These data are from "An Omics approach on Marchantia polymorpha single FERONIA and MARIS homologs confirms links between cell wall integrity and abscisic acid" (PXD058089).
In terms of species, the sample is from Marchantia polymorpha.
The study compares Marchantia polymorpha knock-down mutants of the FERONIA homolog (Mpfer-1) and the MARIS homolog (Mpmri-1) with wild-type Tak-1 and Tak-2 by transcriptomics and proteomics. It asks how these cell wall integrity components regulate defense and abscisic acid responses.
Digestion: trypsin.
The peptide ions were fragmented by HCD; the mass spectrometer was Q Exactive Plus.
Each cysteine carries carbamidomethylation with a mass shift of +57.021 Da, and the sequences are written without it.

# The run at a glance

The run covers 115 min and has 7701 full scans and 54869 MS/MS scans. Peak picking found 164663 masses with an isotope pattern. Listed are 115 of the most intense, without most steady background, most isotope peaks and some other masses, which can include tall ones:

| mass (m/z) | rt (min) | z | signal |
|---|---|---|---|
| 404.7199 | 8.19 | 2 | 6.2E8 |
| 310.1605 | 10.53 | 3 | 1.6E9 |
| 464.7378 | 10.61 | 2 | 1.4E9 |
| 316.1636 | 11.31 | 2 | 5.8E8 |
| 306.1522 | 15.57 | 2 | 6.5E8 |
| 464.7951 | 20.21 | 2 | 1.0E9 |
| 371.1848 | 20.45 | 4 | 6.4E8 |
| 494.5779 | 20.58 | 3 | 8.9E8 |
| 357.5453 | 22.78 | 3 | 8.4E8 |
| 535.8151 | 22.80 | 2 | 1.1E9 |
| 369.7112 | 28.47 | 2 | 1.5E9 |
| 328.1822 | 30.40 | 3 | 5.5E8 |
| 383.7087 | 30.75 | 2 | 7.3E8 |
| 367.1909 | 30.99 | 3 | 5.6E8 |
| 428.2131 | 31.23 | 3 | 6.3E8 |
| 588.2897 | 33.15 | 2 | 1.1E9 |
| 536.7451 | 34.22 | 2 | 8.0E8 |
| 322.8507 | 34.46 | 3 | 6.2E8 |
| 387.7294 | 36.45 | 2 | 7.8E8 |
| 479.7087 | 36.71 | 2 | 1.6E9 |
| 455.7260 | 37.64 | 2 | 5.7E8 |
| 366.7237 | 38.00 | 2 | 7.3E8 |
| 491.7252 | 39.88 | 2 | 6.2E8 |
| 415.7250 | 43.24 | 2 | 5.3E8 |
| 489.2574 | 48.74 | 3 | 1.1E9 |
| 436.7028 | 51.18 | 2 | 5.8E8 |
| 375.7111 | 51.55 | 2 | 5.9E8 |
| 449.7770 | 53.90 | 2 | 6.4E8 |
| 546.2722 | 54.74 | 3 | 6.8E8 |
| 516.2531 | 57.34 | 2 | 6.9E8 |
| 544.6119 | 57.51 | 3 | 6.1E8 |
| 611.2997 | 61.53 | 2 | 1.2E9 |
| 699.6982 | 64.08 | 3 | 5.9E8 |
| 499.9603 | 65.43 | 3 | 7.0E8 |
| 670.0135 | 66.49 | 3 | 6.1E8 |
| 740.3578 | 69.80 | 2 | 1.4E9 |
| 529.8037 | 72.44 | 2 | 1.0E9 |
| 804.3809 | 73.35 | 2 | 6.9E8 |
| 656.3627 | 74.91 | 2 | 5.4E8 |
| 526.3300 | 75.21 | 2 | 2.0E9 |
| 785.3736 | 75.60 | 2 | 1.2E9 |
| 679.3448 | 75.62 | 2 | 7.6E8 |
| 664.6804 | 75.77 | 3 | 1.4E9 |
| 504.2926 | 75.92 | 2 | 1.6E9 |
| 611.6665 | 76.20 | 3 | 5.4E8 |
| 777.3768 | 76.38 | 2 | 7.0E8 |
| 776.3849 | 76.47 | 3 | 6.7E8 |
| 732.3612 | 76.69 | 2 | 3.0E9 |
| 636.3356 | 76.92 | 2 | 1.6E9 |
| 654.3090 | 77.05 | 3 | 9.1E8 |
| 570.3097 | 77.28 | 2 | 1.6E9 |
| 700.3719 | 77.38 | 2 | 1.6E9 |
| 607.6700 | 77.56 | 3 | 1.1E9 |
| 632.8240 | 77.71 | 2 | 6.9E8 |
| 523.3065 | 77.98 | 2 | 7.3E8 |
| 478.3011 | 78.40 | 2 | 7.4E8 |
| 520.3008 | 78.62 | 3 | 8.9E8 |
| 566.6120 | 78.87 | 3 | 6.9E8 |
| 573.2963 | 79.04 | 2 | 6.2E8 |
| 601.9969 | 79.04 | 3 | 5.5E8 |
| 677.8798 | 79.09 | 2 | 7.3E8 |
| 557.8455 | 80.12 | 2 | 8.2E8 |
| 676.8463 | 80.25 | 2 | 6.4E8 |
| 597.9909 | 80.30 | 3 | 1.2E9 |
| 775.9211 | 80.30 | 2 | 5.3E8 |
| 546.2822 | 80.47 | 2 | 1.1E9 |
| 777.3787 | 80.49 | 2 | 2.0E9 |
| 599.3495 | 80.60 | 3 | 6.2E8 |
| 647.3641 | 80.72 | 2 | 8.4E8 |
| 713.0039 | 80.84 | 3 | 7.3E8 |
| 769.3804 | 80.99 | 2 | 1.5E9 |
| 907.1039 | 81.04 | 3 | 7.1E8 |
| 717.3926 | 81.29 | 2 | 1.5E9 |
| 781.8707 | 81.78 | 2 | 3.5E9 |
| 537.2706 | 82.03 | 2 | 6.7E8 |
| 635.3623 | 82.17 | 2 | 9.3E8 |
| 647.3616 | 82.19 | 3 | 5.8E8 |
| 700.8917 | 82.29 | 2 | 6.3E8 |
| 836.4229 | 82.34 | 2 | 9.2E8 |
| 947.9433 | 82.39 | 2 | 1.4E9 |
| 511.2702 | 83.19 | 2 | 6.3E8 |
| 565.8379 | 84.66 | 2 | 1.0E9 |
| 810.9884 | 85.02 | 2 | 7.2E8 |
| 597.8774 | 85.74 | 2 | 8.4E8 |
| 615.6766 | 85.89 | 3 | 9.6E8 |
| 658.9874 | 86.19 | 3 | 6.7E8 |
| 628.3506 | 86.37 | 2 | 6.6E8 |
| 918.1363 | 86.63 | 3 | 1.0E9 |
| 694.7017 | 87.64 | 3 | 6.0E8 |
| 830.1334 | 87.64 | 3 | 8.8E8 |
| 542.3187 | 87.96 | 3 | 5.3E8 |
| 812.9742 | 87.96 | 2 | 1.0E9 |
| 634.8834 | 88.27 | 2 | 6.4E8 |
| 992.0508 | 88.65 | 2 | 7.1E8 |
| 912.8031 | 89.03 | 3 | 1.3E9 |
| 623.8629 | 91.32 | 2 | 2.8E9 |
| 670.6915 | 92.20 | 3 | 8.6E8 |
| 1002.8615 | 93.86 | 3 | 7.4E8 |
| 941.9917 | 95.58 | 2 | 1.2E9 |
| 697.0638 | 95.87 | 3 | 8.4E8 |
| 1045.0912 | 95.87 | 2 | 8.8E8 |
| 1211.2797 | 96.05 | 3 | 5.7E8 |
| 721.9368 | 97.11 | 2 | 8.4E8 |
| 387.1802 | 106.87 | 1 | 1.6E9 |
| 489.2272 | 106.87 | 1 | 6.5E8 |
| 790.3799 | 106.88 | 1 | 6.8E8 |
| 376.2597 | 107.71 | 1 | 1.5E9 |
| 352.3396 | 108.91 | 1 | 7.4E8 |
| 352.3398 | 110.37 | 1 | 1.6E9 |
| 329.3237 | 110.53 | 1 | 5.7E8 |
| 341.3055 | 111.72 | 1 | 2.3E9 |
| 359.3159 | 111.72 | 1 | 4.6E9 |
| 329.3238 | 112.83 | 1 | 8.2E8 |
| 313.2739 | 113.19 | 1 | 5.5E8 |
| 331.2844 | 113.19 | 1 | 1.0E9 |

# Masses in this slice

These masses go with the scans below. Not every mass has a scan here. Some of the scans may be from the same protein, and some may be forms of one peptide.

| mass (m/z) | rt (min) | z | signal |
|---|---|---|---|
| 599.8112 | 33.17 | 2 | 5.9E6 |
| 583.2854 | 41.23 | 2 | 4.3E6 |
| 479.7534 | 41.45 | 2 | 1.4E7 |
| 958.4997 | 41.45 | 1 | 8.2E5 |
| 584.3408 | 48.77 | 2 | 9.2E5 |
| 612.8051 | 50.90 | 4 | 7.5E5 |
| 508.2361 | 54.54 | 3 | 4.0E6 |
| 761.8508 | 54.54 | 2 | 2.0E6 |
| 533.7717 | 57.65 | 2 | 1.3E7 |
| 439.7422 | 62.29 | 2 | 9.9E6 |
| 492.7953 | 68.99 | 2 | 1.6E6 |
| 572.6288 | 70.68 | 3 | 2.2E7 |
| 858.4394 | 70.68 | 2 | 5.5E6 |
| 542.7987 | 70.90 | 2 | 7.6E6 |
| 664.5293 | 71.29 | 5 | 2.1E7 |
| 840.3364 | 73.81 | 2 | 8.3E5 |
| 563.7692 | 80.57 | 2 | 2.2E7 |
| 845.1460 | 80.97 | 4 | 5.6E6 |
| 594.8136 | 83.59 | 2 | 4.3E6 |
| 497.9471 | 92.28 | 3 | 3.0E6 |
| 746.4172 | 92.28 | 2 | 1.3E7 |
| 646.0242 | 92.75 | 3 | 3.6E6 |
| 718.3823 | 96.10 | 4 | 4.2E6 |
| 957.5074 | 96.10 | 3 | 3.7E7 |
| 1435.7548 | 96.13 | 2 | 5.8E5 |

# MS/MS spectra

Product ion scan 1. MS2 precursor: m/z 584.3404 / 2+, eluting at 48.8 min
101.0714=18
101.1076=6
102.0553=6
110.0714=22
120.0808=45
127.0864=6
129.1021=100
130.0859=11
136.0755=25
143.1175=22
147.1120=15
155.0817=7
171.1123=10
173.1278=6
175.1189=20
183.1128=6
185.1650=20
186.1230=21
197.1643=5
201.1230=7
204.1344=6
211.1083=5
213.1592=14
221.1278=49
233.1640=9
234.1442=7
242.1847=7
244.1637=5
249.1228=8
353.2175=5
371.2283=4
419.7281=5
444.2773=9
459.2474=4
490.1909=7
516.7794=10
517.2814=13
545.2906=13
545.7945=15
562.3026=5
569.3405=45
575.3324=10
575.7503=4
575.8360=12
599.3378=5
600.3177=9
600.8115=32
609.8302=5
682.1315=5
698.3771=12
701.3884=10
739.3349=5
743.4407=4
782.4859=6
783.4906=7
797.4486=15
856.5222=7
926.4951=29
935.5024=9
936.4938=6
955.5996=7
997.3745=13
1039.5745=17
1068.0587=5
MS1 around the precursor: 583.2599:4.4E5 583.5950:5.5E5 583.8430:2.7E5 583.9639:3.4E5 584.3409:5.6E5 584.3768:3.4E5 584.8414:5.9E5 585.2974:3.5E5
Assigned peaks: y1 175.1189 | y5 569.3405 | y6 698.3771 | y7 797.4486 | y8 926.4951 | y9 1039.5745 | b2 242.1847 | b3 371.2283 | b5 599.3378 | b3-H2O 353.2175 | a1 101.1076 | p-H2O²⁺ 575.3324 | p-NH3²⁺ 575.8360 | imm(E) 102.0553
Peptide: KLEVEPPLSR (99%)
From: F-box domain-containing protein (Mp_5g21030, A0AAF6BKL6)

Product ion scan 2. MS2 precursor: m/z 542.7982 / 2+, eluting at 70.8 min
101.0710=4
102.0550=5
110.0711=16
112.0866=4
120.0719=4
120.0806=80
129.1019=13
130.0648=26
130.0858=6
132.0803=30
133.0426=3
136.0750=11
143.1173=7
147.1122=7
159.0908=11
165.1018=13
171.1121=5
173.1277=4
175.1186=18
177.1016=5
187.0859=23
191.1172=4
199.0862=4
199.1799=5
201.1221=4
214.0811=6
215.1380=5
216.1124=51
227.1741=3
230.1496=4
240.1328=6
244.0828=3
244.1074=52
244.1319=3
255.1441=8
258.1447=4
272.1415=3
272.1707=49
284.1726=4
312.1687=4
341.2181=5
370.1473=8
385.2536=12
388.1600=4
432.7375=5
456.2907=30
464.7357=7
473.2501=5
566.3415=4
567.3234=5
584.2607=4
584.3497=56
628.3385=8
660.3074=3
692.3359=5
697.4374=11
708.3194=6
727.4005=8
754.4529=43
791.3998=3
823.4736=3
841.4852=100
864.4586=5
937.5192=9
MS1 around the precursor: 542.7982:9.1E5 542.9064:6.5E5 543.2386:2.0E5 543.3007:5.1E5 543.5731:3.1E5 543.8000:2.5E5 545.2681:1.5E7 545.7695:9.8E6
Assigned peaks: y1 175.1186 | y2 272.1707 | y3 385.2536 | y4 456.2907 | y5 584.3497 | y6 697.4374 | y7 754.4529 | y8 841.4852 | b2 244.1074 | b4 388.1600 | y2-NH3 255.1441 | y5-NH3 567.3234 | y8-H2O 823.4736 | b4-H2O 370.1473 | a2 216.1124 | int. GI-CO 143.1173 | int. GI 171.1121 | int. SGI-H2O 240.1328 | int. SGI 258.1447 | imm(Q) 101.0710 | imm(R-NH3) 112.0866 | imm(W) 159.0908
Peptide: GWSGIQALPR (99%)
From: Beta-fructofuranosidase (AXG93_411s1070, A0A176VH93)

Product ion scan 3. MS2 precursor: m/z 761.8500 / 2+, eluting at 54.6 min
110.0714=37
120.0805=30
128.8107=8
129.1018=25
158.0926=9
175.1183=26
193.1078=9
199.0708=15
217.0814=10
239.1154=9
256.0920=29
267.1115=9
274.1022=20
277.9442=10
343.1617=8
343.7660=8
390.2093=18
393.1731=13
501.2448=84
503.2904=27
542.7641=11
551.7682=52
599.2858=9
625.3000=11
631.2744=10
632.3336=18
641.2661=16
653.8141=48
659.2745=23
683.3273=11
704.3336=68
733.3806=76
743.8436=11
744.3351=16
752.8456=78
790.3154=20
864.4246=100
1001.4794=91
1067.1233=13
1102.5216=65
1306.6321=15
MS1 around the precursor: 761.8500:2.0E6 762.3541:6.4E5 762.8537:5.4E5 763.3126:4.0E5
Assigned peaks: y1 175.1183 | y3 390.2093 | y4 503.2904 | y5 632.3336 | y6 733.3806 | y7 864.4246 | y8 1001.4794 | y8²⁺ 501.2448 | y9 1102.5216 | y9²⁺ 551.7682 | y10²⁺ 625.3000 | y11 1306.6321 | y11²⁺ 653.8141 | y12²⁺ 704.3336 | b2 217.0814 | b3 274.1022 | b6 659.2745 | b7 790.3154 | b11²⁺ 631.2744 | y1-NH3 158.0926 | y9-H2O²⁺ 542.7641 | b2-H2O 199.0708 | b3-H2O 256.0920 | b6-H2O 641.2661 | p-H2O²⁺ 752.8456 | imm(H) 110.0714 | imm(F) 120.0805
Peptide: DTGFTHMTEIQSR (99%)
From: ATP-dependent RNA helicase (AXG93_4875s1170, A0A176WML7)

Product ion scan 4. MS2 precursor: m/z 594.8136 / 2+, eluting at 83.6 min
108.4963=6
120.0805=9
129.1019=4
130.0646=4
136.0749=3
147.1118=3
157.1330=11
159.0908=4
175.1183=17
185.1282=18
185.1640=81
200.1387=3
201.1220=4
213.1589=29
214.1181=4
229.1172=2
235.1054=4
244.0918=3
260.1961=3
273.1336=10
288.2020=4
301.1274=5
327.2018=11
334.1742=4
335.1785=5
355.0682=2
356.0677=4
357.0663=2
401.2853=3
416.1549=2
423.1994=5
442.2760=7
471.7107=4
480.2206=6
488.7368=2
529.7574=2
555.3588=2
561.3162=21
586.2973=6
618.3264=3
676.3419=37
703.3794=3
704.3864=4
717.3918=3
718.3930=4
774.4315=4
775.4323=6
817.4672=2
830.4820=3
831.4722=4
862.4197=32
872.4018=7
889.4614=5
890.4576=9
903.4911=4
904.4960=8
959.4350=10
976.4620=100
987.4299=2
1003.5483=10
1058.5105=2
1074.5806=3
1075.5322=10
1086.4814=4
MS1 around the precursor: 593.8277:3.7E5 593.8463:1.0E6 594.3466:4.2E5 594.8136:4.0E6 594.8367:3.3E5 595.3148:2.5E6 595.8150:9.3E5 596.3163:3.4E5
Assigned peaks: y1 175.1183 | y2 288.2020 | y3 401.2853 | y4 561.3162 | y5 676.3419 | y6 862.4197 | y7 976.4620 | y7²⁺ 488.7368 | y8 1075.5322 | b2 213.1589 | b3 327.2018 | y6-NH3²⁺ 423.1994 | y7-NH3 959.4350 | y7-NH3²⁺ 480.2206 | y8-NH3 1058.5105 | y8-NH3²⁺ 529.7574 | a2 185.1640 | p-NH3²⁺ 586.2973 | int. VN 214.1181 | int. NW-CO 273.1336 | int. NW 301.1274 | int. NWD 416.1549 | imm(W) 159.0908
Peptide: LVNWDCILR (99%)
From: valine--tRNA ligase (AXG93_1390s1080, A0A176W9S8)

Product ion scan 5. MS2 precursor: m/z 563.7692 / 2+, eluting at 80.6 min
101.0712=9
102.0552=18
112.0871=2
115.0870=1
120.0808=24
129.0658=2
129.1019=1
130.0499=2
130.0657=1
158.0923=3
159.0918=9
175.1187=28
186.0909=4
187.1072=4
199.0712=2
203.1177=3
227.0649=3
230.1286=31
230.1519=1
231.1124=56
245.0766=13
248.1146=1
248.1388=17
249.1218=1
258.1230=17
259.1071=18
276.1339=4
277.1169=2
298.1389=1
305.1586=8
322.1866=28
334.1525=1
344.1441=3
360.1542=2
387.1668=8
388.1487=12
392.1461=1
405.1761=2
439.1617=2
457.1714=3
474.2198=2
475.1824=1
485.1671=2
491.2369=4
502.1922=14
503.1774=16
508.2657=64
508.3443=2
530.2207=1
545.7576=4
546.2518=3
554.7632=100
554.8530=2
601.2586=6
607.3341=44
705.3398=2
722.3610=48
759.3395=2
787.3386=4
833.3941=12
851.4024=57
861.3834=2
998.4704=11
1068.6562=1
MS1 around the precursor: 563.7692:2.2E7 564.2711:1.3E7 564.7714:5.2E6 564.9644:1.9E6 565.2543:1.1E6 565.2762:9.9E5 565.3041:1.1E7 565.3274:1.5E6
Assigned peaks: y1 175.1187 | y2 322.1866 | y3 508.2657 | y4 607.3341 | y5 722.3610 | y6 851.4024 | y7 998.4704 | b2 276.1339 | b3 405.1761 | y1-NH3 158.0923 | y2-NH3 305.1586 | y3-NH3 491.2369 | y5-NH3 705.3398 | y6-H2O 833.3941 | b2-H2O 258.1230 | b2-NH3 259.1071 | b3-H2O 387.1668 | b3-NH3 388.1487 | b4-H2O 502.1922 | b4-NH3 503.1774 | b5-H2O 601.2586 | b6-H2O 787.3386 | a1 101.0712 | a2 248.1388 | p-H2O²⁺ 554.7632 | int. ED-H2O 227.0649 | int. ED 245.0766 | int. FE-CO 249.1218 | int. FE 277.1169 | int. WF 334.1525 | int. EDV 344.1441 | int. FED 392.1461 | int. EDVW 530.2207 | imm(E) 102.0552 | imm(R-NH3) 112.0871 | imm(F) 120.0808 | imm(W) 159.0918
Peptide: QFEDVWFR (99%)
From: valine--tRNA ligase (AXG93_1390s1080, A0A176W9S8)

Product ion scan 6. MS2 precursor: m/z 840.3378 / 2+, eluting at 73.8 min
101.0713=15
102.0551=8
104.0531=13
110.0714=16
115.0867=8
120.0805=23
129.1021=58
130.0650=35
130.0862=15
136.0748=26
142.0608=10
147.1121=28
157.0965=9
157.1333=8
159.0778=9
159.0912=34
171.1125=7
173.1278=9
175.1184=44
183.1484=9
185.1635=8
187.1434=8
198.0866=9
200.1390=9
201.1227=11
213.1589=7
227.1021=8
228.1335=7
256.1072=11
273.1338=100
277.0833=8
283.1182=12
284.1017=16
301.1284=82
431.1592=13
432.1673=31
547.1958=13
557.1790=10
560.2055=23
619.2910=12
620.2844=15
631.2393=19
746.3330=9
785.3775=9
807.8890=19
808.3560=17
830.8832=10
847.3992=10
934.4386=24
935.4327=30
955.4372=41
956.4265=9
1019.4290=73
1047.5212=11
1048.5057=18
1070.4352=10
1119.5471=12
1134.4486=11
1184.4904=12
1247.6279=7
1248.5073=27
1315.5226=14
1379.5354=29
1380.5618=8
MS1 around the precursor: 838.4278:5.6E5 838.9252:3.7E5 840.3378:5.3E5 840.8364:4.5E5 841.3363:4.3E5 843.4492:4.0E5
Assigned peaks: y1 147.1121 | y8 1019.4290 | y9 1134.4486 | y10 1248.5073 | y11 1379.5354 | b2 301.1284 | b3 432.1673 | y1-H2O 129.1021 | y1-NH3 130.0862 | b2-H2O 283.1182 | b2-NH3 284.1017 | a2 273.1338 | int. WMND 547.1958 | imm(M) 104.0531 | imm(Y) 136.0748 | imm(W) 159.0912
Peptide: NWMNDPNGMM(ox)YYK (55%); else NWMNDPNGM(ox)MYYK (45%)
From: Beta-fructofuranosidase (AXG93_411s1070, A0A176VH93)

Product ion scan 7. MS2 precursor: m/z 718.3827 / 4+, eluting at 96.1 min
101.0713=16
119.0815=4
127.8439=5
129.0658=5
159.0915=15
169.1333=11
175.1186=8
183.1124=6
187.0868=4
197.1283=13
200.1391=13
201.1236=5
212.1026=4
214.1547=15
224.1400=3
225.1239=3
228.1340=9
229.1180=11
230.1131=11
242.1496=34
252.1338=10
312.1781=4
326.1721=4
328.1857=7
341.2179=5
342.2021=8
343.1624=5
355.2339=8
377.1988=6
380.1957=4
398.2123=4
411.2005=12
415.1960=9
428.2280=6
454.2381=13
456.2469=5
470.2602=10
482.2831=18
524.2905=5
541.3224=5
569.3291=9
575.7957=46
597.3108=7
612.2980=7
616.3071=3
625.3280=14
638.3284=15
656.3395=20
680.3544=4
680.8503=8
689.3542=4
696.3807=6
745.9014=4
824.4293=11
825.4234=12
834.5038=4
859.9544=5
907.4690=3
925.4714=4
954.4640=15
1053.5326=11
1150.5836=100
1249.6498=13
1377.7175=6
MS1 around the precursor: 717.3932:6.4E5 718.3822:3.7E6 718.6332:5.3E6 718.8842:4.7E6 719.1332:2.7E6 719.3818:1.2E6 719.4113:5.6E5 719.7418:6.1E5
Assigned peaks: y1 175.1186 | y2 312.1781 | y4 482.2831 | y5 597.3108 | y6 696.3807 | y7 825.4234 | y8 954.4640 | y10 1150.5836 | y10²⁺ 575.7957 | y11 1249.6498 | y11²⁺ 625.3280 | y12 1377.7175 | y12²⁺ 689.3542 | y13²⁺ 745.9014 | y15²⁺ 859.9544 | b2 242.1496 | b3 428.2280 | b5 656.3395 | b7 824.4293 | b8 925.4714 | b9 1053.5326 | y12-H2O²⁺ 680.3544 | y12-NH3²⁺ 680.8503 | b2-H2O 224.1400 | b2-NH3 225.1239 | b3-NH3 411.2005 | b4-NH3 524.2905 | b5-H2O 638.3284 | b8-H2O 907.4690 | a1 101.0713 | a2 214.1547 | int. VP-CO 169.1333 | int. VP 197.1283 | int. QV-CO 200.1391 | int. LD-CO 201.1236 | int. TQ-H2O 212.1026 | int. QV 228.1340 | int. LD 229.1180 | int. TQ 230.1131 | int. LDP 326.1721 | int. VDL 328.1857 | int. IQV 341.2179 | int. DLI 342.2021 | int. QVD 343.1624 | int. LIQ 355.2339 | int. WLD 415.1960 | int. QVDL 456.2469 | int. DLIQ 470.2602 | int. PATQVD 612.2980 | imm(W) 159.0915
Peptide: QIWLDPATQVDLIQVPVEEVDGLHR (99%)
From: Beta-fructofuranosidase (AXG93_411s1070, A0A176VH93)

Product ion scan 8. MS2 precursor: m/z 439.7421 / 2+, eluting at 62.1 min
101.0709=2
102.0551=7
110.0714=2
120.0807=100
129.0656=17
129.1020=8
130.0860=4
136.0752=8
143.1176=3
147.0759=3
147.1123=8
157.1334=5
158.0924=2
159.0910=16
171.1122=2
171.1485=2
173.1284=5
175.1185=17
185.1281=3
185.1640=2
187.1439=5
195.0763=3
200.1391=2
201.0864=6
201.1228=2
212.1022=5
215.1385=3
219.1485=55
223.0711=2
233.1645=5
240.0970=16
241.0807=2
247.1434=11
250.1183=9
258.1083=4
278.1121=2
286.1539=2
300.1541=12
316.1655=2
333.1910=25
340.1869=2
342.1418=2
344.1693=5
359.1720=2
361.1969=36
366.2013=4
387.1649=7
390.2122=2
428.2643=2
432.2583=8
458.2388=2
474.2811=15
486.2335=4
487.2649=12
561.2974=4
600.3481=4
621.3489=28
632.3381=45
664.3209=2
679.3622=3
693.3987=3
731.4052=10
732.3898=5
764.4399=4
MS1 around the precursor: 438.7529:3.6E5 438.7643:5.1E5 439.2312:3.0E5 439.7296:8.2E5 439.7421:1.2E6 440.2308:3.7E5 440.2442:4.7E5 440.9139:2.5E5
Assigned peaks: y1 147.1123 | y2 333.1910 | y3 432.2583 | y4 561.2974 | y5 632.3381 | y6 731.4052 | b2 247.1434 | y1-H2O 129.1020 | y1-NH3 130.0860 | y2-NH3 316.1655 | a2 219.1485 | int. VA-CO 143.1176 | int. VA 171.1122 | int. AE 201.0864 | int. VW 286.1539 | int. VAE 300.1541 | int. AEVW 486.2335 | imm(E) 102.0551 | imm(F) 120.0807 | imm(W) 159.0910
Peptide: FVAEVWK (99%)
From: valine--tRNA ligase (AXG93_1390s1080, A0A176W9S8)

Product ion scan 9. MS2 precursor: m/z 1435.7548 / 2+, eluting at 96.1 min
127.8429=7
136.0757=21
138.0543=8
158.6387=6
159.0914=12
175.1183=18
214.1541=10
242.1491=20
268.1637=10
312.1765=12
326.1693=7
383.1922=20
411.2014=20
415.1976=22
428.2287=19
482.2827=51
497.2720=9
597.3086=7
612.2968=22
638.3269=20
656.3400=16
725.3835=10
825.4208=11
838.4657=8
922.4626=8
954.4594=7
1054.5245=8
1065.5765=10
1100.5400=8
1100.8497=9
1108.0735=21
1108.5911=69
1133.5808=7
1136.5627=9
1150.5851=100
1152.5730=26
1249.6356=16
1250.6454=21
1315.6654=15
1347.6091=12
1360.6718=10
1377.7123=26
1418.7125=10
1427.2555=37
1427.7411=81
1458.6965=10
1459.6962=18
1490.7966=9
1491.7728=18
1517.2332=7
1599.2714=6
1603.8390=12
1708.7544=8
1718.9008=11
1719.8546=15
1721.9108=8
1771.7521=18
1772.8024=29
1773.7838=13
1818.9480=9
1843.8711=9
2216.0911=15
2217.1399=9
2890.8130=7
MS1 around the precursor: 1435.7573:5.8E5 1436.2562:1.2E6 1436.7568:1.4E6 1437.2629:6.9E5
The same neutral mass as scan 7, in a different charge state and at about the same time. Recurring here: scan 7's y2, y4, y5, y7, y8, y10, y11 and y12.
Assigned peaks: y1 175.1183 | y2 312.1765 | y4 482.2827 | y5 597.3086 | y7 825.4208 | y8 954.4594 | y10 1150.5851 | y11 1249.6356 | y12 1377.7123 | y13 1490.7966 | y15 1718.9008 | y20²⁺ 1108.0735 | b2 242.1491 | b3 428.2287 | b5 656.3400 | y12-NH3 1360.6718 | b3-NH3 411.2014 | b5-H2O 638.3269 | b14-H2O 1603.8390 | a2 214.1541 | p-NH3²⁺ 1427.2555 | int. LDP 326.1693 | int. WLD 415.1976 | int. PATQV 497.2720 | int. PATQVD 612.2968 | imm(W) 159.0914 | y11 iso1 1250.6454
Peptide: QIWLDPATQVDLIQVPVEEVDGLHR (99%)
From: Beta-fructofuranosidase (AXG93_411s1070, A0A176VH93)

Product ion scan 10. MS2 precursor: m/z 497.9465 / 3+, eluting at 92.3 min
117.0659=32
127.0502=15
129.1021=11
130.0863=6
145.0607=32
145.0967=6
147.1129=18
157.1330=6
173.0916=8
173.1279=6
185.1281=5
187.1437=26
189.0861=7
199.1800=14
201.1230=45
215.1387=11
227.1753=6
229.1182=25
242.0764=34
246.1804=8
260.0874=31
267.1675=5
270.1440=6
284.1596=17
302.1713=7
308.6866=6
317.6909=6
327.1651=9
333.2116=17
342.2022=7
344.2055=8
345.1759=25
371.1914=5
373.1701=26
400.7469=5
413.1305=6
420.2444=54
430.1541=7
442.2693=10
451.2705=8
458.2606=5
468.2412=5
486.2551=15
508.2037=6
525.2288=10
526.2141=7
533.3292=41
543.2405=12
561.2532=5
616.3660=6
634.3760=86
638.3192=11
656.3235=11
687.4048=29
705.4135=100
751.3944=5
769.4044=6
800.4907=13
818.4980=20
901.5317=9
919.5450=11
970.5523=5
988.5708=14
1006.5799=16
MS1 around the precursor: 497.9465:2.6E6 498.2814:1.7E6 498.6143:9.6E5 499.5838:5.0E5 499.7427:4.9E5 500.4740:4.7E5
Assigned peaks: y1 147.1129 | y2 246.1804 | y3 333.2116 | y4 420.2444 | y5 533.3292 | y5²⁺ 267.1675 | y6 634.3760 | y6²⁺ 317.6909 | y7 705.4135 | y8 818.4980 | y9 919.5450 | y10 1006.5799 | b2 145.0607 | b3 260.0874 | b4 373.1701 | b5 486.2551 | y1-H2O 129.1021 | y1-NH3 130.0863 | y6-H2O 616.3660 | y6-H2O²⁺ 308.6866 | y7-H2O 687.4048 | y7-H2O²⁺ 344.2055 | y8-H2O 800.4907 | y8-H2O²⁺ 400.7469 | y9-H2O 901.5317 | y9-H2O²⁺ 451.2705 | y10-H2O 988.5708 | b2-H2O 127.0502 | b3-H2O 242.0764 | b5-H2O 468.2412 | b7-H2O 656.3235 | b8-H2O 769.4044 | a2 117.0659 | a4 345.1759 | a5 458.2606 | int. AT-CO 145.0967 | int. LA-CO 157.1330 | int. AT 173.0916 | int. IS-CO 173.1279 | int. LA 185.1281 | int. TL-CO 187.1437 | int. ST 189.0861 | int. II-CO 199.1800 | int. IS 201.1230 | int. TL 215.1387 | int. II 227.1753 | int. DI 229.1182 | int. IST-H2O 284.1596 | int. IST 302.1713 | int. DII 342.2022
Peptide: GSDIISTLATLSSVK (99%)
From: valine--tRNA ligase (AXG93_1390s1080, A0A176W9S8)

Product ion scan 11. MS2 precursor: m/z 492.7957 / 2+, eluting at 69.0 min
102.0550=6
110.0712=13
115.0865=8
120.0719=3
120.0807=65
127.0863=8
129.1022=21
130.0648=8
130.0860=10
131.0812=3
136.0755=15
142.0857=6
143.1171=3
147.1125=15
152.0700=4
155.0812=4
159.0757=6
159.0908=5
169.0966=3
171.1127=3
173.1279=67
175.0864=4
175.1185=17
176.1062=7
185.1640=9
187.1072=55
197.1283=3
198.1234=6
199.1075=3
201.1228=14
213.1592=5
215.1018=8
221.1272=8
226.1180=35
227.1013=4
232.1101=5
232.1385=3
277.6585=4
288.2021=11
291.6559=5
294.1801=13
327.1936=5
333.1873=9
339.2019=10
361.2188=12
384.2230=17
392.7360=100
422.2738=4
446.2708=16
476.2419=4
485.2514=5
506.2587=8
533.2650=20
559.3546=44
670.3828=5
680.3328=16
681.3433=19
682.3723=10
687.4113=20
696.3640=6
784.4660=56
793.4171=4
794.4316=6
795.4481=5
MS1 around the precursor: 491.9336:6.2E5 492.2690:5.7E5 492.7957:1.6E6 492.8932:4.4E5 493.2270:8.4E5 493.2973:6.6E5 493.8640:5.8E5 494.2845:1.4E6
Assigned peaks: y1 175.1185 | y2 232.1385 | y3 333.1873 | y4 446.2708 | y5 559.3546 | y6 687.4113 | y7 784.4660 | y7²⁺ 392.7360 | b2 201.1228 | y6-NH3 670.3828 | y7-NH3²⁺ 384.2230 | a2 173.1279 | int. TG-CO 131.0812 | int. TG 159.0757 | int. PQ-CO 198.1234 | int. PQ 226.1180 | int. IPQ 339.2019
Peptide: SIPQLLTGR (99%)
From: ATP-dependent RNA helicase (AXG93_4875s1170, A0A176WML7)

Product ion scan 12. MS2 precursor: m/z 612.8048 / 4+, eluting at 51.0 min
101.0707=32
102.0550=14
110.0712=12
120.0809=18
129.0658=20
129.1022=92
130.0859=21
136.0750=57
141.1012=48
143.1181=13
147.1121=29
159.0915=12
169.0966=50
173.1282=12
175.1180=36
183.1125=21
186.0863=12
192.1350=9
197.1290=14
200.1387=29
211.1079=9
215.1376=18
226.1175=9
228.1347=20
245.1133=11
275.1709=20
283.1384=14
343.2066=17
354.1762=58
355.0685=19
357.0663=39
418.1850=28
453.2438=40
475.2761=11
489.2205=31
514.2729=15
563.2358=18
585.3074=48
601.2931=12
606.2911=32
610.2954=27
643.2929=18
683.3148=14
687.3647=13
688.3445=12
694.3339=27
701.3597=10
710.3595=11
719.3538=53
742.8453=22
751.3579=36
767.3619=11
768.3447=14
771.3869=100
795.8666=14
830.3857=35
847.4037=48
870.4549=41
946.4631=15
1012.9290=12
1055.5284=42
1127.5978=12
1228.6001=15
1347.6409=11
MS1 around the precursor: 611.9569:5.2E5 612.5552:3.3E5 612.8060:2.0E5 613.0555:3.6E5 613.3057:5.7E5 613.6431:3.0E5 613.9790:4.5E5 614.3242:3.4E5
Assigned peaks: y1 147.1121 | y4 475.2761 | y6 719.3538 | y7 847.4037 | y8 946.4631 | y11 1228.6001 | b3 418.1850 | b4 489.2205 | b4²⁺ 245.1133 | b6 643.2929 | b11²⁺ 610.2954 | b13²⁺ 694.3339 | b14²⁺ 751.3579 | y1-H2O 129.1022 | y1-NH3 130.0859 | y7-NH3 830.3857 | y11-NH3²⁺ 606.2911 | b11-H2O²⁺ 601.2931 | b14-NH3²⁺ 742.8453 | int. APG 226.1175 | int. NAP 283.1384 | imm(Q) 101.0707 | imm(E) 102.0550 | imm(Y) 136.0750
Peptide: RM(ox)NAPGYADKVPANVQEDNLTK picked at isotope +1 (90%)
From: valine--tRNA ligase (AXG93_1390s1080, A0A176W9S8)

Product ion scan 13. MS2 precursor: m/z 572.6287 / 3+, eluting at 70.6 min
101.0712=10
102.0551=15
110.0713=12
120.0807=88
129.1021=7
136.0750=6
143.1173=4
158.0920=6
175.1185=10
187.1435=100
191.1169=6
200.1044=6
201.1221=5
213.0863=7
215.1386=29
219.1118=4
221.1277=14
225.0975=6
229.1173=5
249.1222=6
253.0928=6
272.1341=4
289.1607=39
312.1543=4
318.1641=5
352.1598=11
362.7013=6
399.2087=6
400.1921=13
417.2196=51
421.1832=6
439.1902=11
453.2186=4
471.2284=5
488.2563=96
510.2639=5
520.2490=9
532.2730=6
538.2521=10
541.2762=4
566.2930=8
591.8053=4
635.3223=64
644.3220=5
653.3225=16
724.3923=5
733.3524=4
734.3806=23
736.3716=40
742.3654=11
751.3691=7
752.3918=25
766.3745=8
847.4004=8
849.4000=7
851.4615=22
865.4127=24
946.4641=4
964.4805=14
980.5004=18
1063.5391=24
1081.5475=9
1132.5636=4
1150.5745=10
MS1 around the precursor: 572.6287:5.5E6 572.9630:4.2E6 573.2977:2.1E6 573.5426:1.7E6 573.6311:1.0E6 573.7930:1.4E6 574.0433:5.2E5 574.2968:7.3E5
Assigned peaks: y1 175.1185 | y3 289.1607 | y4 417.2196 | y5 488.2563 | y6 635.3223 | y6²⁺ 318.1641 | y7 736.3716 | y8 865.4127 | y9 964.4805 | y10 1063.5391 | y10²⁺ 532.2730 | y11 1150.5745 | y12²⁺ 644.3220 | y14²⁺ 751.3691 | b2 215.1386 | b5 566.2930 | b6 653.3225 | b7 752.3918 | b8 851.4615 | b9 980.5004 | b10 1081.5475 | b10²⁺ 541.2762 | y1-NH3 158.0920 | y3-NH3 272.1341 | y4-H2O 399.2087 | y4-NH3 400.1921 | y5-NH3 471.2284 | y8-H2O 847.4004 | y9-H2O 946.4641 | y11-H2O 1132.5636 | y14-H2O²⁺ 742.3654 | b7-H2O 734.3806 | a2 187.1435 | a7 724.3923 | int. FA-CO 191.1169 | int. VE-CO 201.1221 | int. FA 219.1118 | int. TF-CO 221.1277 | int. HS 225.0975 | int. VE 229.1173 | int. TF 249.1222 | int. DH 253.0928 | int. VDH 352.1598 | int. VDHS 439.1902 | imm(Q) 101.0712 | imm(E) 102.0551 | imm(H) 110.0713 | imm(F) 120.0807
Peptide: TIVDHSVVETFAQGGR (99%)
From: Beta-fructofuranosidase (AXG93_411s1070, A0A176VH93)

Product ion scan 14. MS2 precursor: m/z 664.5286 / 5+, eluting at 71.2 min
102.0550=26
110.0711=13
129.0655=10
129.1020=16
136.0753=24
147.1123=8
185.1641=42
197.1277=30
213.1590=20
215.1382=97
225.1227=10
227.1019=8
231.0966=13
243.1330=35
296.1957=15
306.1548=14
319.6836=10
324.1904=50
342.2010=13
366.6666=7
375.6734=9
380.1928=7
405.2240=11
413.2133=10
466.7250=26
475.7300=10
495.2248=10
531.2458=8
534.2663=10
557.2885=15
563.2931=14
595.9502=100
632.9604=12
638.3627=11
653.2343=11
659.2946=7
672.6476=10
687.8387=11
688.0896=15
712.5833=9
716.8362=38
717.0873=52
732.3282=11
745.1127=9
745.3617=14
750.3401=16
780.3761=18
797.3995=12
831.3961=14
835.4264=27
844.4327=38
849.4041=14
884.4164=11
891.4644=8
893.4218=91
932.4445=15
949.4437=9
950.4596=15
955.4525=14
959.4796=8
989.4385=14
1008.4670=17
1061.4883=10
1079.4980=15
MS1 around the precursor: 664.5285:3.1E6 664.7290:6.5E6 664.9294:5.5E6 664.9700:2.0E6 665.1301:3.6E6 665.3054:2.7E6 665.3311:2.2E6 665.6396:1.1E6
Assigned peaks: none
Peptide: unknown

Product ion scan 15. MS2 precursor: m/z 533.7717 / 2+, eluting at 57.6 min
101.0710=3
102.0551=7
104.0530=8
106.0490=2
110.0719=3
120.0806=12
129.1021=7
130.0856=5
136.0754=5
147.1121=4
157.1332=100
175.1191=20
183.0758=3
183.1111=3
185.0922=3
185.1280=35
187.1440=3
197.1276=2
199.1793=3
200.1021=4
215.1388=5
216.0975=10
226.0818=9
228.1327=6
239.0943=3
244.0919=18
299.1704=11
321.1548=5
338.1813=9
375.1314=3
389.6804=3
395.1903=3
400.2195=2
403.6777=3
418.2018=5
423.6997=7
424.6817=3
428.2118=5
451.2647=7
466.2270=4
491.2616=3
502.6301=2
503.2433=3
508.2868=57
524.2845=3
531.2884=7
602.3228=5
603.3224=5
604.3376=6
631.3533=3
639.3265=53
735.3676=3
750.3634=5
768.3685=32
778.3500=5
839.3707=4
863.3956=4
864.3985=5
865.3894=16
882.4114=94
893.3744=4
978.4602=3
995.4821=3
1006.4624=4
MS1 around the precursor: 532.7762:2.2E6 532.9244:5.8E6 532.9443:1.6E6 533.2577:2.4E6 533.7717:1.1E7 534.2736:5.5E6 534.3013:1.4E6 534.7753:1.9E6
Assigned peaks: y1 175.1191 | y2 338.1813 | y3 451.2647 | y4 508.2868 | y5 639.3265 | y6 768.3685 | y7 882.4114 | b2 185.1280 | b3 299.1704 | b4 428.2118 | y2-NH3 321.1548 | y4-NH3 491.2616 | y6-H2O 750.3634 | y7-H2O 864.3985 | y7-NH3 865.3894 | y8-NH3 978.4602 | a2 157.1332 | a4 400.2195 | int. NE-CO 216.0975 | int. NE-H2O 226.0818 | int. LN 228.1327 | int. NE 244.0919 | int. NEM 375.1314 | imm(E) 102.0551 | imm(M) 104.0530 | imm(Y) 136.0754
Peptide: ALNEMGLYR (99%)
From: valine--tRNA ligase (AXG93_1390s1080, A0A176W9S8)

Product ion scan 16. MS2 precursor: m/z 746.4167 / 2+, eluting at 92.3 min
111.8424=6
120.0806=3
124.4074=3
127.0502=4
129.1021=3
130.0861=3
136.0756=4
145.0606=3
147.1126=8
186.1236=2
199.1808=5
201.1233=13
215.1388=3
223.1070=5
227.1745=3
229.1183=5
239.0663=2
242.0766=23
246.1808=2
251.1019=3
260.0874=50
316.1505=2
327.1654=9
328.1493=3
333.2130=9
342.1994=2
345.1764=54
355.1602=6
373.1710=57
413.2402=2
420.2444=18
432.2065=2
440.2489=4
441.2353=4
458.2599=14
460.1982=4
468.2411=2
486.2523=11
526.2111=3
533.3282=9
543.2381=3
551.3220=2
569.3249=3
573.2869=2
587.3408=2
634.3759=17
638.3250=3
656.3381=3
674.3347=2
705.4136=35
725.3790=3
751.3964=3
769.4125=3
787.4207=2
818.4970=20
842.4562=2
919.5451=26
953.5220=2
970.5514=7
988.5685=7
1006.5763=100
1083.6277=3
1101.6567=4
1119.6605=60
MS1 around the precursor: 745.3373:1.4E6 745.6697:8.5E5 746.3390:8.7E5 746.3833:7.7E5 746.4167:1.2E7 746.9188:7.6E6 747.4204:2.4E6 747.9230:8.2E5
The same neutral mass as scan 10, in a different charge state and at about the same time. Shared peaks include that scan's y3, y4, y5, y6, y7, y8, y9 and y10.
Assigned peaks: y1 147.1126 | y2 246.1808 | y3 333.2130 | y4 420.2444 | y5 533.3282 | y6 634.3759 | y7 705.4136 | y8 818.4970 | y9 919.5451 | y10 1006.5763 | y11 1119.6605 | b2 145.0606 | b3 260.0874 | b4 373.1710 | b5 486.2523 | b6 573.2869 | b7 674.3347 | b8 787.4207 | y1-H2O 129.1021 | y1-NH3 130.0861 | y10-H2O 988.5685 | y11-H2O 1101.6567 | b2-H2O 127.0502 | b3-H2O 242.0766 | b4-H2O 355.1602 | b5-H2O 468.2411 | b8-H2O 769.4125 | a4 345.1764 | a5 458.2599 | int. II-CO 199.1808 | int. IS 201.1233 | int. TL 215.1388 | int. II 227.1745 | int. DI 229.1183 | int. SDI 316.1505 | int. DII 342.1994
Peptide: GSDIISTLATLSSVK (99%)
From: valine--tRNA ligase (AXG93_1390s1080, A0A176W9S8)

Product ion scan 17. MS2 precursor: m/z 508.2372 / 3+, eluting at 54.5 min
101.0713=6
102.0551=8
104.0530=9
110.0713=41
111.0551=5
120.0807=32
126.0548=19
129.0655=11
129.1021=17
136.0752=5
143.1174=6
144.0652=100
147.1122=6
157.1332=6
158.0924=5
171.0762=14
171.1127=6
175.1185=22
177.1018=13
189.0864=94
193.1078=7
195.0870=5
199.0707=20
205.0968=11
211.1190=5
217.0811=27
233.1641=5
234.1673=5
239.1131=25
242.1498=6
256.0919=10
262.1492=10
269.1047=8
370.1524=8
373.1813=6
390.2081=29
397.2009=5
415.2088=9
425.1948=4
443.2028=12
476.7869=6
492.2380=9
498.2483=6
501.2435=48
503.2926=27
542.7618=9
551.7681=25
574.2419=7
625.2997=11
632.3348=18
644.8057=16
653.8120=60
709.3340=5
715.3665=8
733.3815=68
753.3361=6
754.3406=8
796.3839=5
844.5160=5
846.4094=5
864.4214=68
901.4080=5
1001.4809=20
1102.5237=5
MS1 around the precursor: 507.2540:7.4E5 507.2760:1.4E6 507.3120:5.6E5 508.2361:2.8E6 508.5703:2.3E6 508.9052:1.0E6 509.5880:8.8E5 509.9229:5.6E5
Same neutral mass as scan 3, in a different charge state and at about the same time. Shared peaks include that scan's y6, y7, y8, y8²⁺, y9, y9²⁺, y10²⁺ and y11²⁺.
Assigned peaks: y1 175.1185 | y2 262.1492 | y3 390.2081 | y4 503.2926 | y5 632.3348 | y6 733.3815 | y7 864.4214 | y8 1001.4809 | y8²⁺ 501.2435 | y9 1102.5237 | y9²⁺ 551.7681 | y10²⁺ 625.2997 | y11²⁺ 653.8120 | b2 217.0811 | y1-NH3 158.0924 | y3-NH3 373.1813 | y6-H2O 715.3665 | y7-H2O 846.4094 | y8-H2O²⁺ 492.2380 | y9-H2O²⁺ 542.7618 | y11-H2O²⁺ 644.8057 | b2-H2O 199.0707 | b3-H2O 256.0919 | a2 189.0864 | int. GF-CO 177.1018 | int. GF 205.0968 | int. TH-CO 211.1190 | int. TH 239.1131 | int. IQ 242.1498 | int. HM 269.1047 | int. THM 370.1524 | int. GFTH 443.2028 | imm(Q) 101.0713 | imm(E) 102.0551 | imm(M) 104.0530 | imm(H) 110.0713 | imm(F) 120.0807
Peptide: DTGFTHMTEIQSR (99%)
From: ATP-dependent RNA helicase (AXG93_4875s1170, A0A176WML7)

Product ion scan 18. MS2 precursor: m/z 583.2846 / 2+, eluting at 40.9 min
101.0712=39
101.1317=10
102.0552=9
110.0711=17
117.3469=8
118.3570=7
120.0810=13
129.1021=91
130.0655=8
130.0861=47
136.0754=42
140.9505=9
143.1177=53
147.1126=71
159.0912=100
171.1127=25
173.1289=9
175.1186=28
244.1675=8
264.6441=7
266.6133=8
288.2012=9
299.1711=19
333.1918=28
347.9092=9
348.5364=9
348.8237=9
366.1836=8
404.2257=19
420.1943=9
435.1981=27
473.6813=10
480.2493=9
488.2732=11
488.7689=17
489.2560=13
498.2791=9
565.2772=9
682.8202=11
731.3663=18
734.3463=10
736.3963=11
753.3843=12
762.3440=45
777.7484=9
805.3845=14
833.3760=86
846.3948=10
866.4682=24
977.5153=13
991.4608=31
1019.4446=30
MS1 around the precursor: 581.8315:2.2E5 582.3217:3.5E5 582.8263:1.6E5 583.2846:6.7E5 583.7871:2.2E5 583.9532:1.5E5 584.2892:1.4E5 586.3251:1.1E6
Assigned peaks: y1 147.1126 | y2 333.1918 | y3 404.2257 | y6 731.3663 | y6²⁺ 366.1836 | y7 846.3948 | b3 435.1981 | b6 762.3440 | b7 833.3760 | b8 1019.4446 | y1-H2O 129.1021 | y1-NH3 130.0861 | a6 734.3463 | a7 805.3845 | a8 991.4608 | imm(E) 102.0552 | imm(Y) 136.0754 | imm(W) 159.0912
Peptide: YRDPTEAWK (99%)
From: Beta-fructofuranosidase (AXG93_411s1070, A0A176VH93)

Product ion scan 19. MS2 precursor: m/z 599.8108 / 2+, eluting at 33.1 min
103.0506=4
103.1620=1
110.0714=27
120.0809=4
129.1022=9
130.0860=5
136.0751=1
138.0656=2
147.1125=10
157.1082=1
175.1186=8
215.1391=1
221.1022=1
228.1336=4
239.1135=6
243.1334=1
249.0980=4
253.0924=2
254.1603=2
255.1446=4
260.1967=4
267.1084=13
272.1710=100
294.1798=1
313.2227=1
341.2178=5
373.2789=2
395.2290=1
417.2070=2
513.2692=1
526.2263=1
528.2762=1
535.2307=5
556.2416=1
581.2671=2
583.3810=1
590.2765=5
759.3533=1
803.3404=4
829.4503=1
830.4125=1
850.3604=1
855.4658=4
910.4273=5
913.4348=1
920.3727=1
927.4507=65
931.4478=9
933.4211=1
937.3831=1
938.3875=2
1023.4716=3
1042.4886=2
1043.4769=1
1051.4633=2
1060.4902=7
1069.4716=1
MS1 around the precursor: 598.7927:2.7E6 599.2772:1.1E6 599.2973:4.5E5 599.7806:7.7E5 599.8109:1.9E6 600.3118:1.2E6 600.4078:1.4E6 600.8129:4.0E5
Assigned peaks: y1 175.1186 | y2 272.1710 | b4 528.2762 | b8 927.4507 | y1-H2O 157.1082 | y2-H2O 254.1603 | y2-NH3 255.1446 | b8-NH3 910.4273 | int. LE-CO 215.1391 | int. NL 228.1336 | int. LE 243.1334
Peptide: RLEEGNLDPR (40%); else something else (60%)
From: valine--tRNA ligase (AXG93_1390s1080, A0A176W9S8), if the peptide is right

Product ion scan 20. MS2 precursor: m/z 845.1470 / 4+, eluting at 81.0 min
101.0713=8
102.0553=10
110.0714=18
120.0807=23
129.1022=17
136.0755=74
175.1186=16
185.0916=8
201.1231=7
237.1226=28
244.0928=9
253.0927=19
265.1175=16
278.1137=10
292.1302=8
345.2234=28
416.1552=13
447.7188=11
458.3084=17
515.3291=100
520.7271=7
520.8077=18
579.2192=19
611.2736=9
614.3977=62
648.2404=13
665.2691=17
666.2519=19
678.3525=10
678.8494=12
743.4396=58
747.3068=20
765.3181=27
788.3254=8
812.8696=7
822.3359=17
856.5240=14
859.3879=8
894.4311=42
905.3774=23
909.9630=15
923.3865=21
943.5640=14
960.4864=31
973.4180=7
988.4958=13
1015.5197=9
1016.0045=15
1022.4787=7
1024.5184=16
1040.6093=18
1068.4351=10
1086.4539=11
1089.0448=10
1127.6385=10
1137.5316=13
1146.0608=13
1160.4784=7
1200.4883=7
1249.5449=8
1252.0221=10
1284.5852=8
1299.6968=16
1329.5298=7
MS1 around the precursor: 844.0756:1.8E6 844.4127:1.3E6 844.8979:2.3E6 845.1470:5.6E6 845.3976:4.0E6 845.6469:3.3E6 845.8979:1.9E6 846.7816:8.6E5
Assigned peaks: y1 175.1186 | y3 345.2234 | y4 458.3084 | y5 515.3291 | y6 614.3977 | y7 743.4396 | y8 856.5240 | y9 943.5640 | y10 1040.6093 | y10²⁺ 520.8077 | y11 1127.6385 | y13 1299.6968 | y17²⁺ 909.9630 | y18²⁺ 960.4864 | y19²⁺ 1024.5184 | y20²⁺ 1089.0448 | y21²⁺ 1146.0608 | b2 253.0927 | b3 416.1552 | b4 579.2192 | b5 666.2519 | b6 765.3181 | b7 822.3359 | b8 923.3865 | b9 1086.4539 | b10 1200.4883 | b11 1329.5298 | b11²⁺ 665.2691 | y19-H2O²⁺ 1015.5197 | y19-NH3²⁺ 1016.0045 | b5-H2O 648.2404 | b6-H2O 747.3068 | b8-H2O 905.3774 | b9-H2O 1068.4351 | b22-H2O²⁺ 1252.0221 | int. SP 185.0916 | int. SI 201.1231 | int. TY-CO 237.1226 | int. NE 244.0928 | int. TY 265.1175 | int. YN 278.1137 | imm(Q) 101.0713 | imm(E) 102.0553 | imm(H) 110.0714 | imm(F) 120.0807 | imm(Y) 136.0755
Peptide: HDYYSVGTYNEQTDEFKGDSPSIEVGIGLR picked at isotope +1 (99%)
From: Beta-fructofuranosidase (AXG93_411s1070, A0A176VH93)

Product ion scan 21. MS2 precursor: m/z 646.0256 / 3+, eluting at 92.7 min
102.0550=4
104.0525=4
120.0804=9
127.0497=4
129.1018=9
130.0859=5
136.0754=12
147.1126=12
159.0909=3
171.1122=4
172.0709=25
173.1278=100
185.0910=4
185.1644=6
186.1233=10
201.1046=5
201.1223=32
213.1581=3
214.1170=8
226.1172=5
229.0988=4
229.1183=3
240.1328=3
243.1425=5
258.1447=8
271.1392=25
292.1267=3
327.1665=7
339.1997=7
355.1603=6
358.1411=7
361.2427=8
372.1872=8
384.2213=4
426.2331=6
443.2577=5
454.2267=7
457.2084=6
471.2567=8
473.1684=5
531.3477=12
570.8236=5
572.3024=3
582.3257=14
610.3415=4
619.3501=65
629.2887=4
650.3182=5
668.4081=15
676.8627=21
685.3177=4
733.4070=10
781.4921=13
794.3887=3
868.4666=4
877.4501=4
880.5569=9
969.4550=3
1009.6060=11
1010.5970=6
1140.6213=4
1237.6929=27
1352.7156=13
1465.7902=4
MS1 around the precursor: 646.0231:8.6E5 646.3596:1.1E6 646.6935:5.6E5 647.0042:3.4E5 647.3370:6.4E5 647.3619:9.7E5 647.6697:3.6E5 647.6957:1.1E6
Assigned peaks: y1 147.1126 | y3 361.2427 | y5 531.3477 | y6 668.4081 | y7 781.4921 | y8 880.5569 | y9 1009.6060 | y10²⁺ 570.8236 | y11 1237.6929 | y11²⁺ 619.3501 | y12 1352.7156 | y12²⁺ 676.8627 | y13 1465.7902 | y13²⁺ 733.4070 | y16²⁺ 868.4666 | b2 201.1223 | b3 258.1447 | b4 372.1872 | b5 471.2567 | y1-H2O 129.1018 | y1-NH3 130.0859 | y11-H2O²⁺ 610.3415 | b3-H2O 240.1328 | b4-NH3 355.1603 | b5-NH3 454.2267 | a2 173.1278 | a5 443.2577 | int. LG 171.1122 | int. GN 172.0709 | int. VI-CO 185.1644 | int. NV-CO 186.1233 | int. PM-CO 201.1046 | int. VI 213.1581 | int. NV 214.1170 | int. PM 229.0988 | int. ID 229.1183 | int. GNV 271.1392 | int. PME 358.1411 | int. LGNV 384.2213 | int. IDPM 457.2084 | int. DPME 473.1684 | imm(E) 102.0550 | imm(M) 104.0525
Peptide: SLGNVIDPMEVIHGITLK (99%)
From: valine--tRNA ligase (AXG93_1390s1080, A0A176W9S8)

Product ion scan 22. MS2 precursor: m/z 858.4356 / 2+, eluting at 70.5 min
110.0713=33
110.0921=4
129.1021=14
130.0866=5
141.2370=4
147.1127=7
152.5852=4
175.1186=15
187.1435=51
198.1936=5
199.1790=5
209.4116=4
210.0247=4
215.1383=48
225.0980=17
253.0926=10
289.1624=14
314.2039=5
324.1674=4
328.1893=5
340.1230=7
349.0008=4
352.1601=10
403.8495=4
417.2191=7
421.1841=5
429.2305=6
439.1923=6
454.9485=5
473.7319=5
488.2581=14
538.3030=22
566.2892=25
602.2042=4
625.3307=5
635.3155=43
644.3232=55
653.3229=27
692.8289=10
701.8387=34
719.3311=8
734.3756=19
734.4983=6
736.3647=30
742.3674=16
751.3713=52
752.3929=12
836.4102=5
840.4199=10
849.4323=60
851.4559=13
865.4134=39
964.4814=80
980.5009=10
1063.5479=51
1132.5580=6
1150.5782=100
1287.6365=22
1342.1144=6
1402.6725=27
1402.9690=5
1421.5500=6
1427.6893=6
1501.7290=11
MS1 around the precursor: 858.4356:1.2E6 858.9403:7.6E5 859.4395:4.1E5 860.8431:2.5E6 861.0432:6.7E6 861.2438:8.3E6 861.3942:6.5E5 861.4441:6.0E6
The same neutral mass as scan 13, at another charge and at about the same time. The peaks in common include that scan's y6, y7, y8, y9, y10, y11, y12²⁺ and y14²⁺.
Assigned peaks: y1 175.1186 | y3 289.1624 | y4 417.2191 | y5 488.2581 | y6 635.3155 | y7 736.3647 | y8 865.4134 | y9 964.4814 | y10 1063.5479 | y11 1150.5782 | y12 1287.6365 | y12²⁺ 644.3232 | y13 1402.6725 | y13²⁺ 701.8387 | y14 1501.7290 | y14²⁺ 751.3713 | b2 215.1383 | b3 314.2039 | b4 429.2305 | b5 566.2892 | b6 653.3229 | b7 752.3929 | b8 851.4559 | b9 980.5009 | b13 1427.6893 | y9-H2O²⁺ 473.7319 | y11-H2O 1132.5580 | y13-H2O²⁺ 692.8289 | y14-H2O²⁺ 742.3674 | b7-H2O 734.3756 | a2 187.1435 | a6 625.3307 | p-H2O²⁺ 849.4323 | int. HS 225.0980 | int. DH 253.0926 | int. HSV 324.1674 | int. DHS 340.1230 | int. VDH 352.1601 | int. VDHS 439.1923 | imm(H) 110.0713
Peptide: TIVDHSVVETFAQGGR (99%)
From: Beta-fructofuranosidase (AXG93_411s1070, A0A176VH93)

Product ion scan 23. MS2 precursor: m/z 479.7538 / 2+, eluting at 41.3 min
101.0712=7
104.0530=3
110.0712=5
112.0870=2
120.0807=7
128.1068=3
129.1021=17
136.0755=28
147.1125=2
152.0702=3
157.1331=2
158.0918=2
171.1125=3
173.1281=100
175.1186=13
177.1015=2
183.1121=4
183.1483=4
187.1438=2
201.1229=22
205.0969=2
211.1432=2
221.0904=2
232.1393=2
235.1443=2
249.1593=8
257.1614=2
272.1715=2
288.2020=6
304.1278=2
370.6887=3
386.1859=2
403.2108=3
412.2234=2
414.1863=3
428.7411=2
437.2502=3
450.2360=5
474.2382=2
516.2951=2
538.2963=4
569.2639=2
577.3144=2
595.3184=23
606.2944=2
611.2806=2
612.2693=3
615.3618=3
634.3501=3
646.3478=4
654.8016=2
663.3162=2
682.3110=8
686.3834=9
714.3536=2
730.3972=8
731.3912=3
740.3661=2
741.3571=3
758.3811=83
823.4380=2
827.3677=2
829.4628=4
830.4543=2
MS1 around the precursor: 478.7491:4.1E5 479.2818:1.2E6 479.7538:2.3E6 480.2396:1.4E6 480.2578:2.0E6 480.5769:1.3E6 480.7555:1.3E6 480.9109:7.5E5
Assigned peaks: y1 175.1186 | y3 437.2502 | y4 538.2963 | y5 595.3184 | y6 758.3811 | b2 201.1229 | y1-NH3 158.0918 | y2-NH3 257.1614 | y6-H2O 740.3661 | y6-NH3 741.3571 | y6-H2O²⁺ 370.6887 | b2-H2O 183.1121 | a2 173.1281 | int. YG 221.0904 | imm(R-NH3) 112.0870 | imm(Y) 136.0755
Peptide: TVYGTYVR (99%)
From: Beta-fructofuranosidase (AXG93_411s1070, A0A176VH93)
Another precursor seems to contribute: KVDVIPMR (2+, m/z 479.28): y3 403.2108 | y4 516.2951 | y5 615.3618 | y7 829.4628

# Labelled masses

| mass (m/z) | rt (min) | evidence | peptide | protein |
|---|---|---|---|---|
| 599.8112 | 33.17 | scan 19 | RLEEGNLDPR (only a guess) | valine--tRNA ligase (A0A176W9S8), if the peptide is right |
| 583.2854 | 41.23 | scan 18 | YRDPTEAWK | Beta-fructofuranosidase (A0A176VH93) |
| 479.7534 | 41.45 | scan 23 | TVYGTYVR | Beta-fructofuranosidase (A0A176VH93) |
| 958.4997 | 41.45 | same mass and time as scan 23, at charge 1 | TVYGTYVR | Beta-fructofuranosidase (A0A176VH93) |
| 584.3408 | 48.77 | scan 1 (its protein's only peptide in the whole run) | KLEVEPPLSR | F-box domain-containing protein (A0AAF6BKL6) (rests on one peptide) |
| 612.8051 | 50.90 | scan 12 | RM(ox)NAPGYADKVPANVQEDNLTK picked at isotope +1 | valine--tRNA ligase (A0A176W9S8) |
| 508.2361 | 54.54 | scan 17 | DTGFTHMTEIQSR | ATP-dependent RNA helicase (A0A176WML7) |
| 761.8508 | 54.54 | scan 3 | DTGFTHMTEIQSR | ATP-dependent RNA helicase (A0A176WML7) |
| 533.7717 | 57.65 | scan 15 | ALNEMGLYR | valine--tRNA ligase (A0A176W9S8) |
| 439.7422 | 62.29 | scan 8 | FVAEVWK | valine--tRNA ligase (A0A176W9S8) |
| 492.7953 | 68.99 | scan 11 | SIPQLLTGR | ATP-dependent RNA helicase (A0A176WML7) |
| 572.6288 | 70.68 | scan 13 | TIVDHSVVETFAQGGR | Beta-fructofuranosidase (A0A176VH93) |
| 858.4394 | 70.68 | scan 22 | TIVDHSVVETFAQGGR | Beta-fructofuranosidase (A0A176VH93) |
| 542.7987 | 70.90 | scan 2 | GWSGIQALPR | Beta-fructofuranosidase (A0A176VH93) |
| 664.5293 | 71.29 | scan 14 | not assigned | - |
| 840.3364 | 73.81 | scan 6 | NWMNDPNGMM(ox)YYK (site uncertain) | Beta-fructofuranosidase (A0A176VH93) |
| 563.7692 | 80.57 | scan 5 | QFEDVWFR | valine--tRNA ligase (A0A176W9S8) |
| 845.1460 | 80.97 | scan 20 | HDYYSVGTYNEQTDEFKGDSPSIEVGIGLR picked at isotope +1 | Beta-fructofuranosidase (A0A176VH93) |
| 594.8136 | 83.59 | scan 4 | LVNWDCILR | valine--tRNA ligase (A0A176W9S8) |
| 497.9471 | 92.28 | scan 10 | GSDIISTLATLSSVK | valine--tRNA ligase (A0A176W9S8) |
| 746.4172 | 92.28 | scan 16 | GSDIISTLATLSSVK | valine--tRNA ligase (A0A176W9S8) |
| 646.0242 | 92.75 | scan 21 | SLGNVIDPMEVIHGITLK | valine--tRNA ligase (A0A176W9S8) |
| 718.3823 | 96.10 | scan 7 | QIWLDPATQVDLIQVPVEEVDGLHR | Beta-fructofuranosidase (A0A176VH93) |
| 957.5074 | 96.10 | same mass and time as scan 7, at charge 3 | QIWLDPATQVDLIQVPVEEVDGLHR | Beta-fructofuranosidase (A0A176VH93) |
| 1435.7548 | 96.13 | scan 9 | QIWLDPATQVDLIQVPVEEVDGLHR | Beta-fructofuranosidase (A0A176VH93) |

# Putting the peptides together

- Scans 2, 6, 7, 9, 13, 18, 20, 22 and 23: 7 peptides of Beta-fructofuranosidase (AXG93_411s1070, A0A176VH93). These scans cover residues 172-184, 304-312, 398-427, 467-501, 621-628 and 640-655 of its 704 residues.
- Scans 3, 11 and 17: 2 peptides of ATP-dependent RNA helicase (AXG93_4875s1170, A0A176WML7). These scans cover residues 151-172 of its 630 residues.
- Scans 4, 5, 8, 10, 12, 15, 16 and 21: 7 peptides of valine--tRNA ligase (AXG93_1390s1080, A0A176W9S8). These scans cover residues 209-215, 271-279, 440-448, 501-508, 660-677, 949-963 and 1020-1041 of its 1065 residues. Scan 19 may belong here too.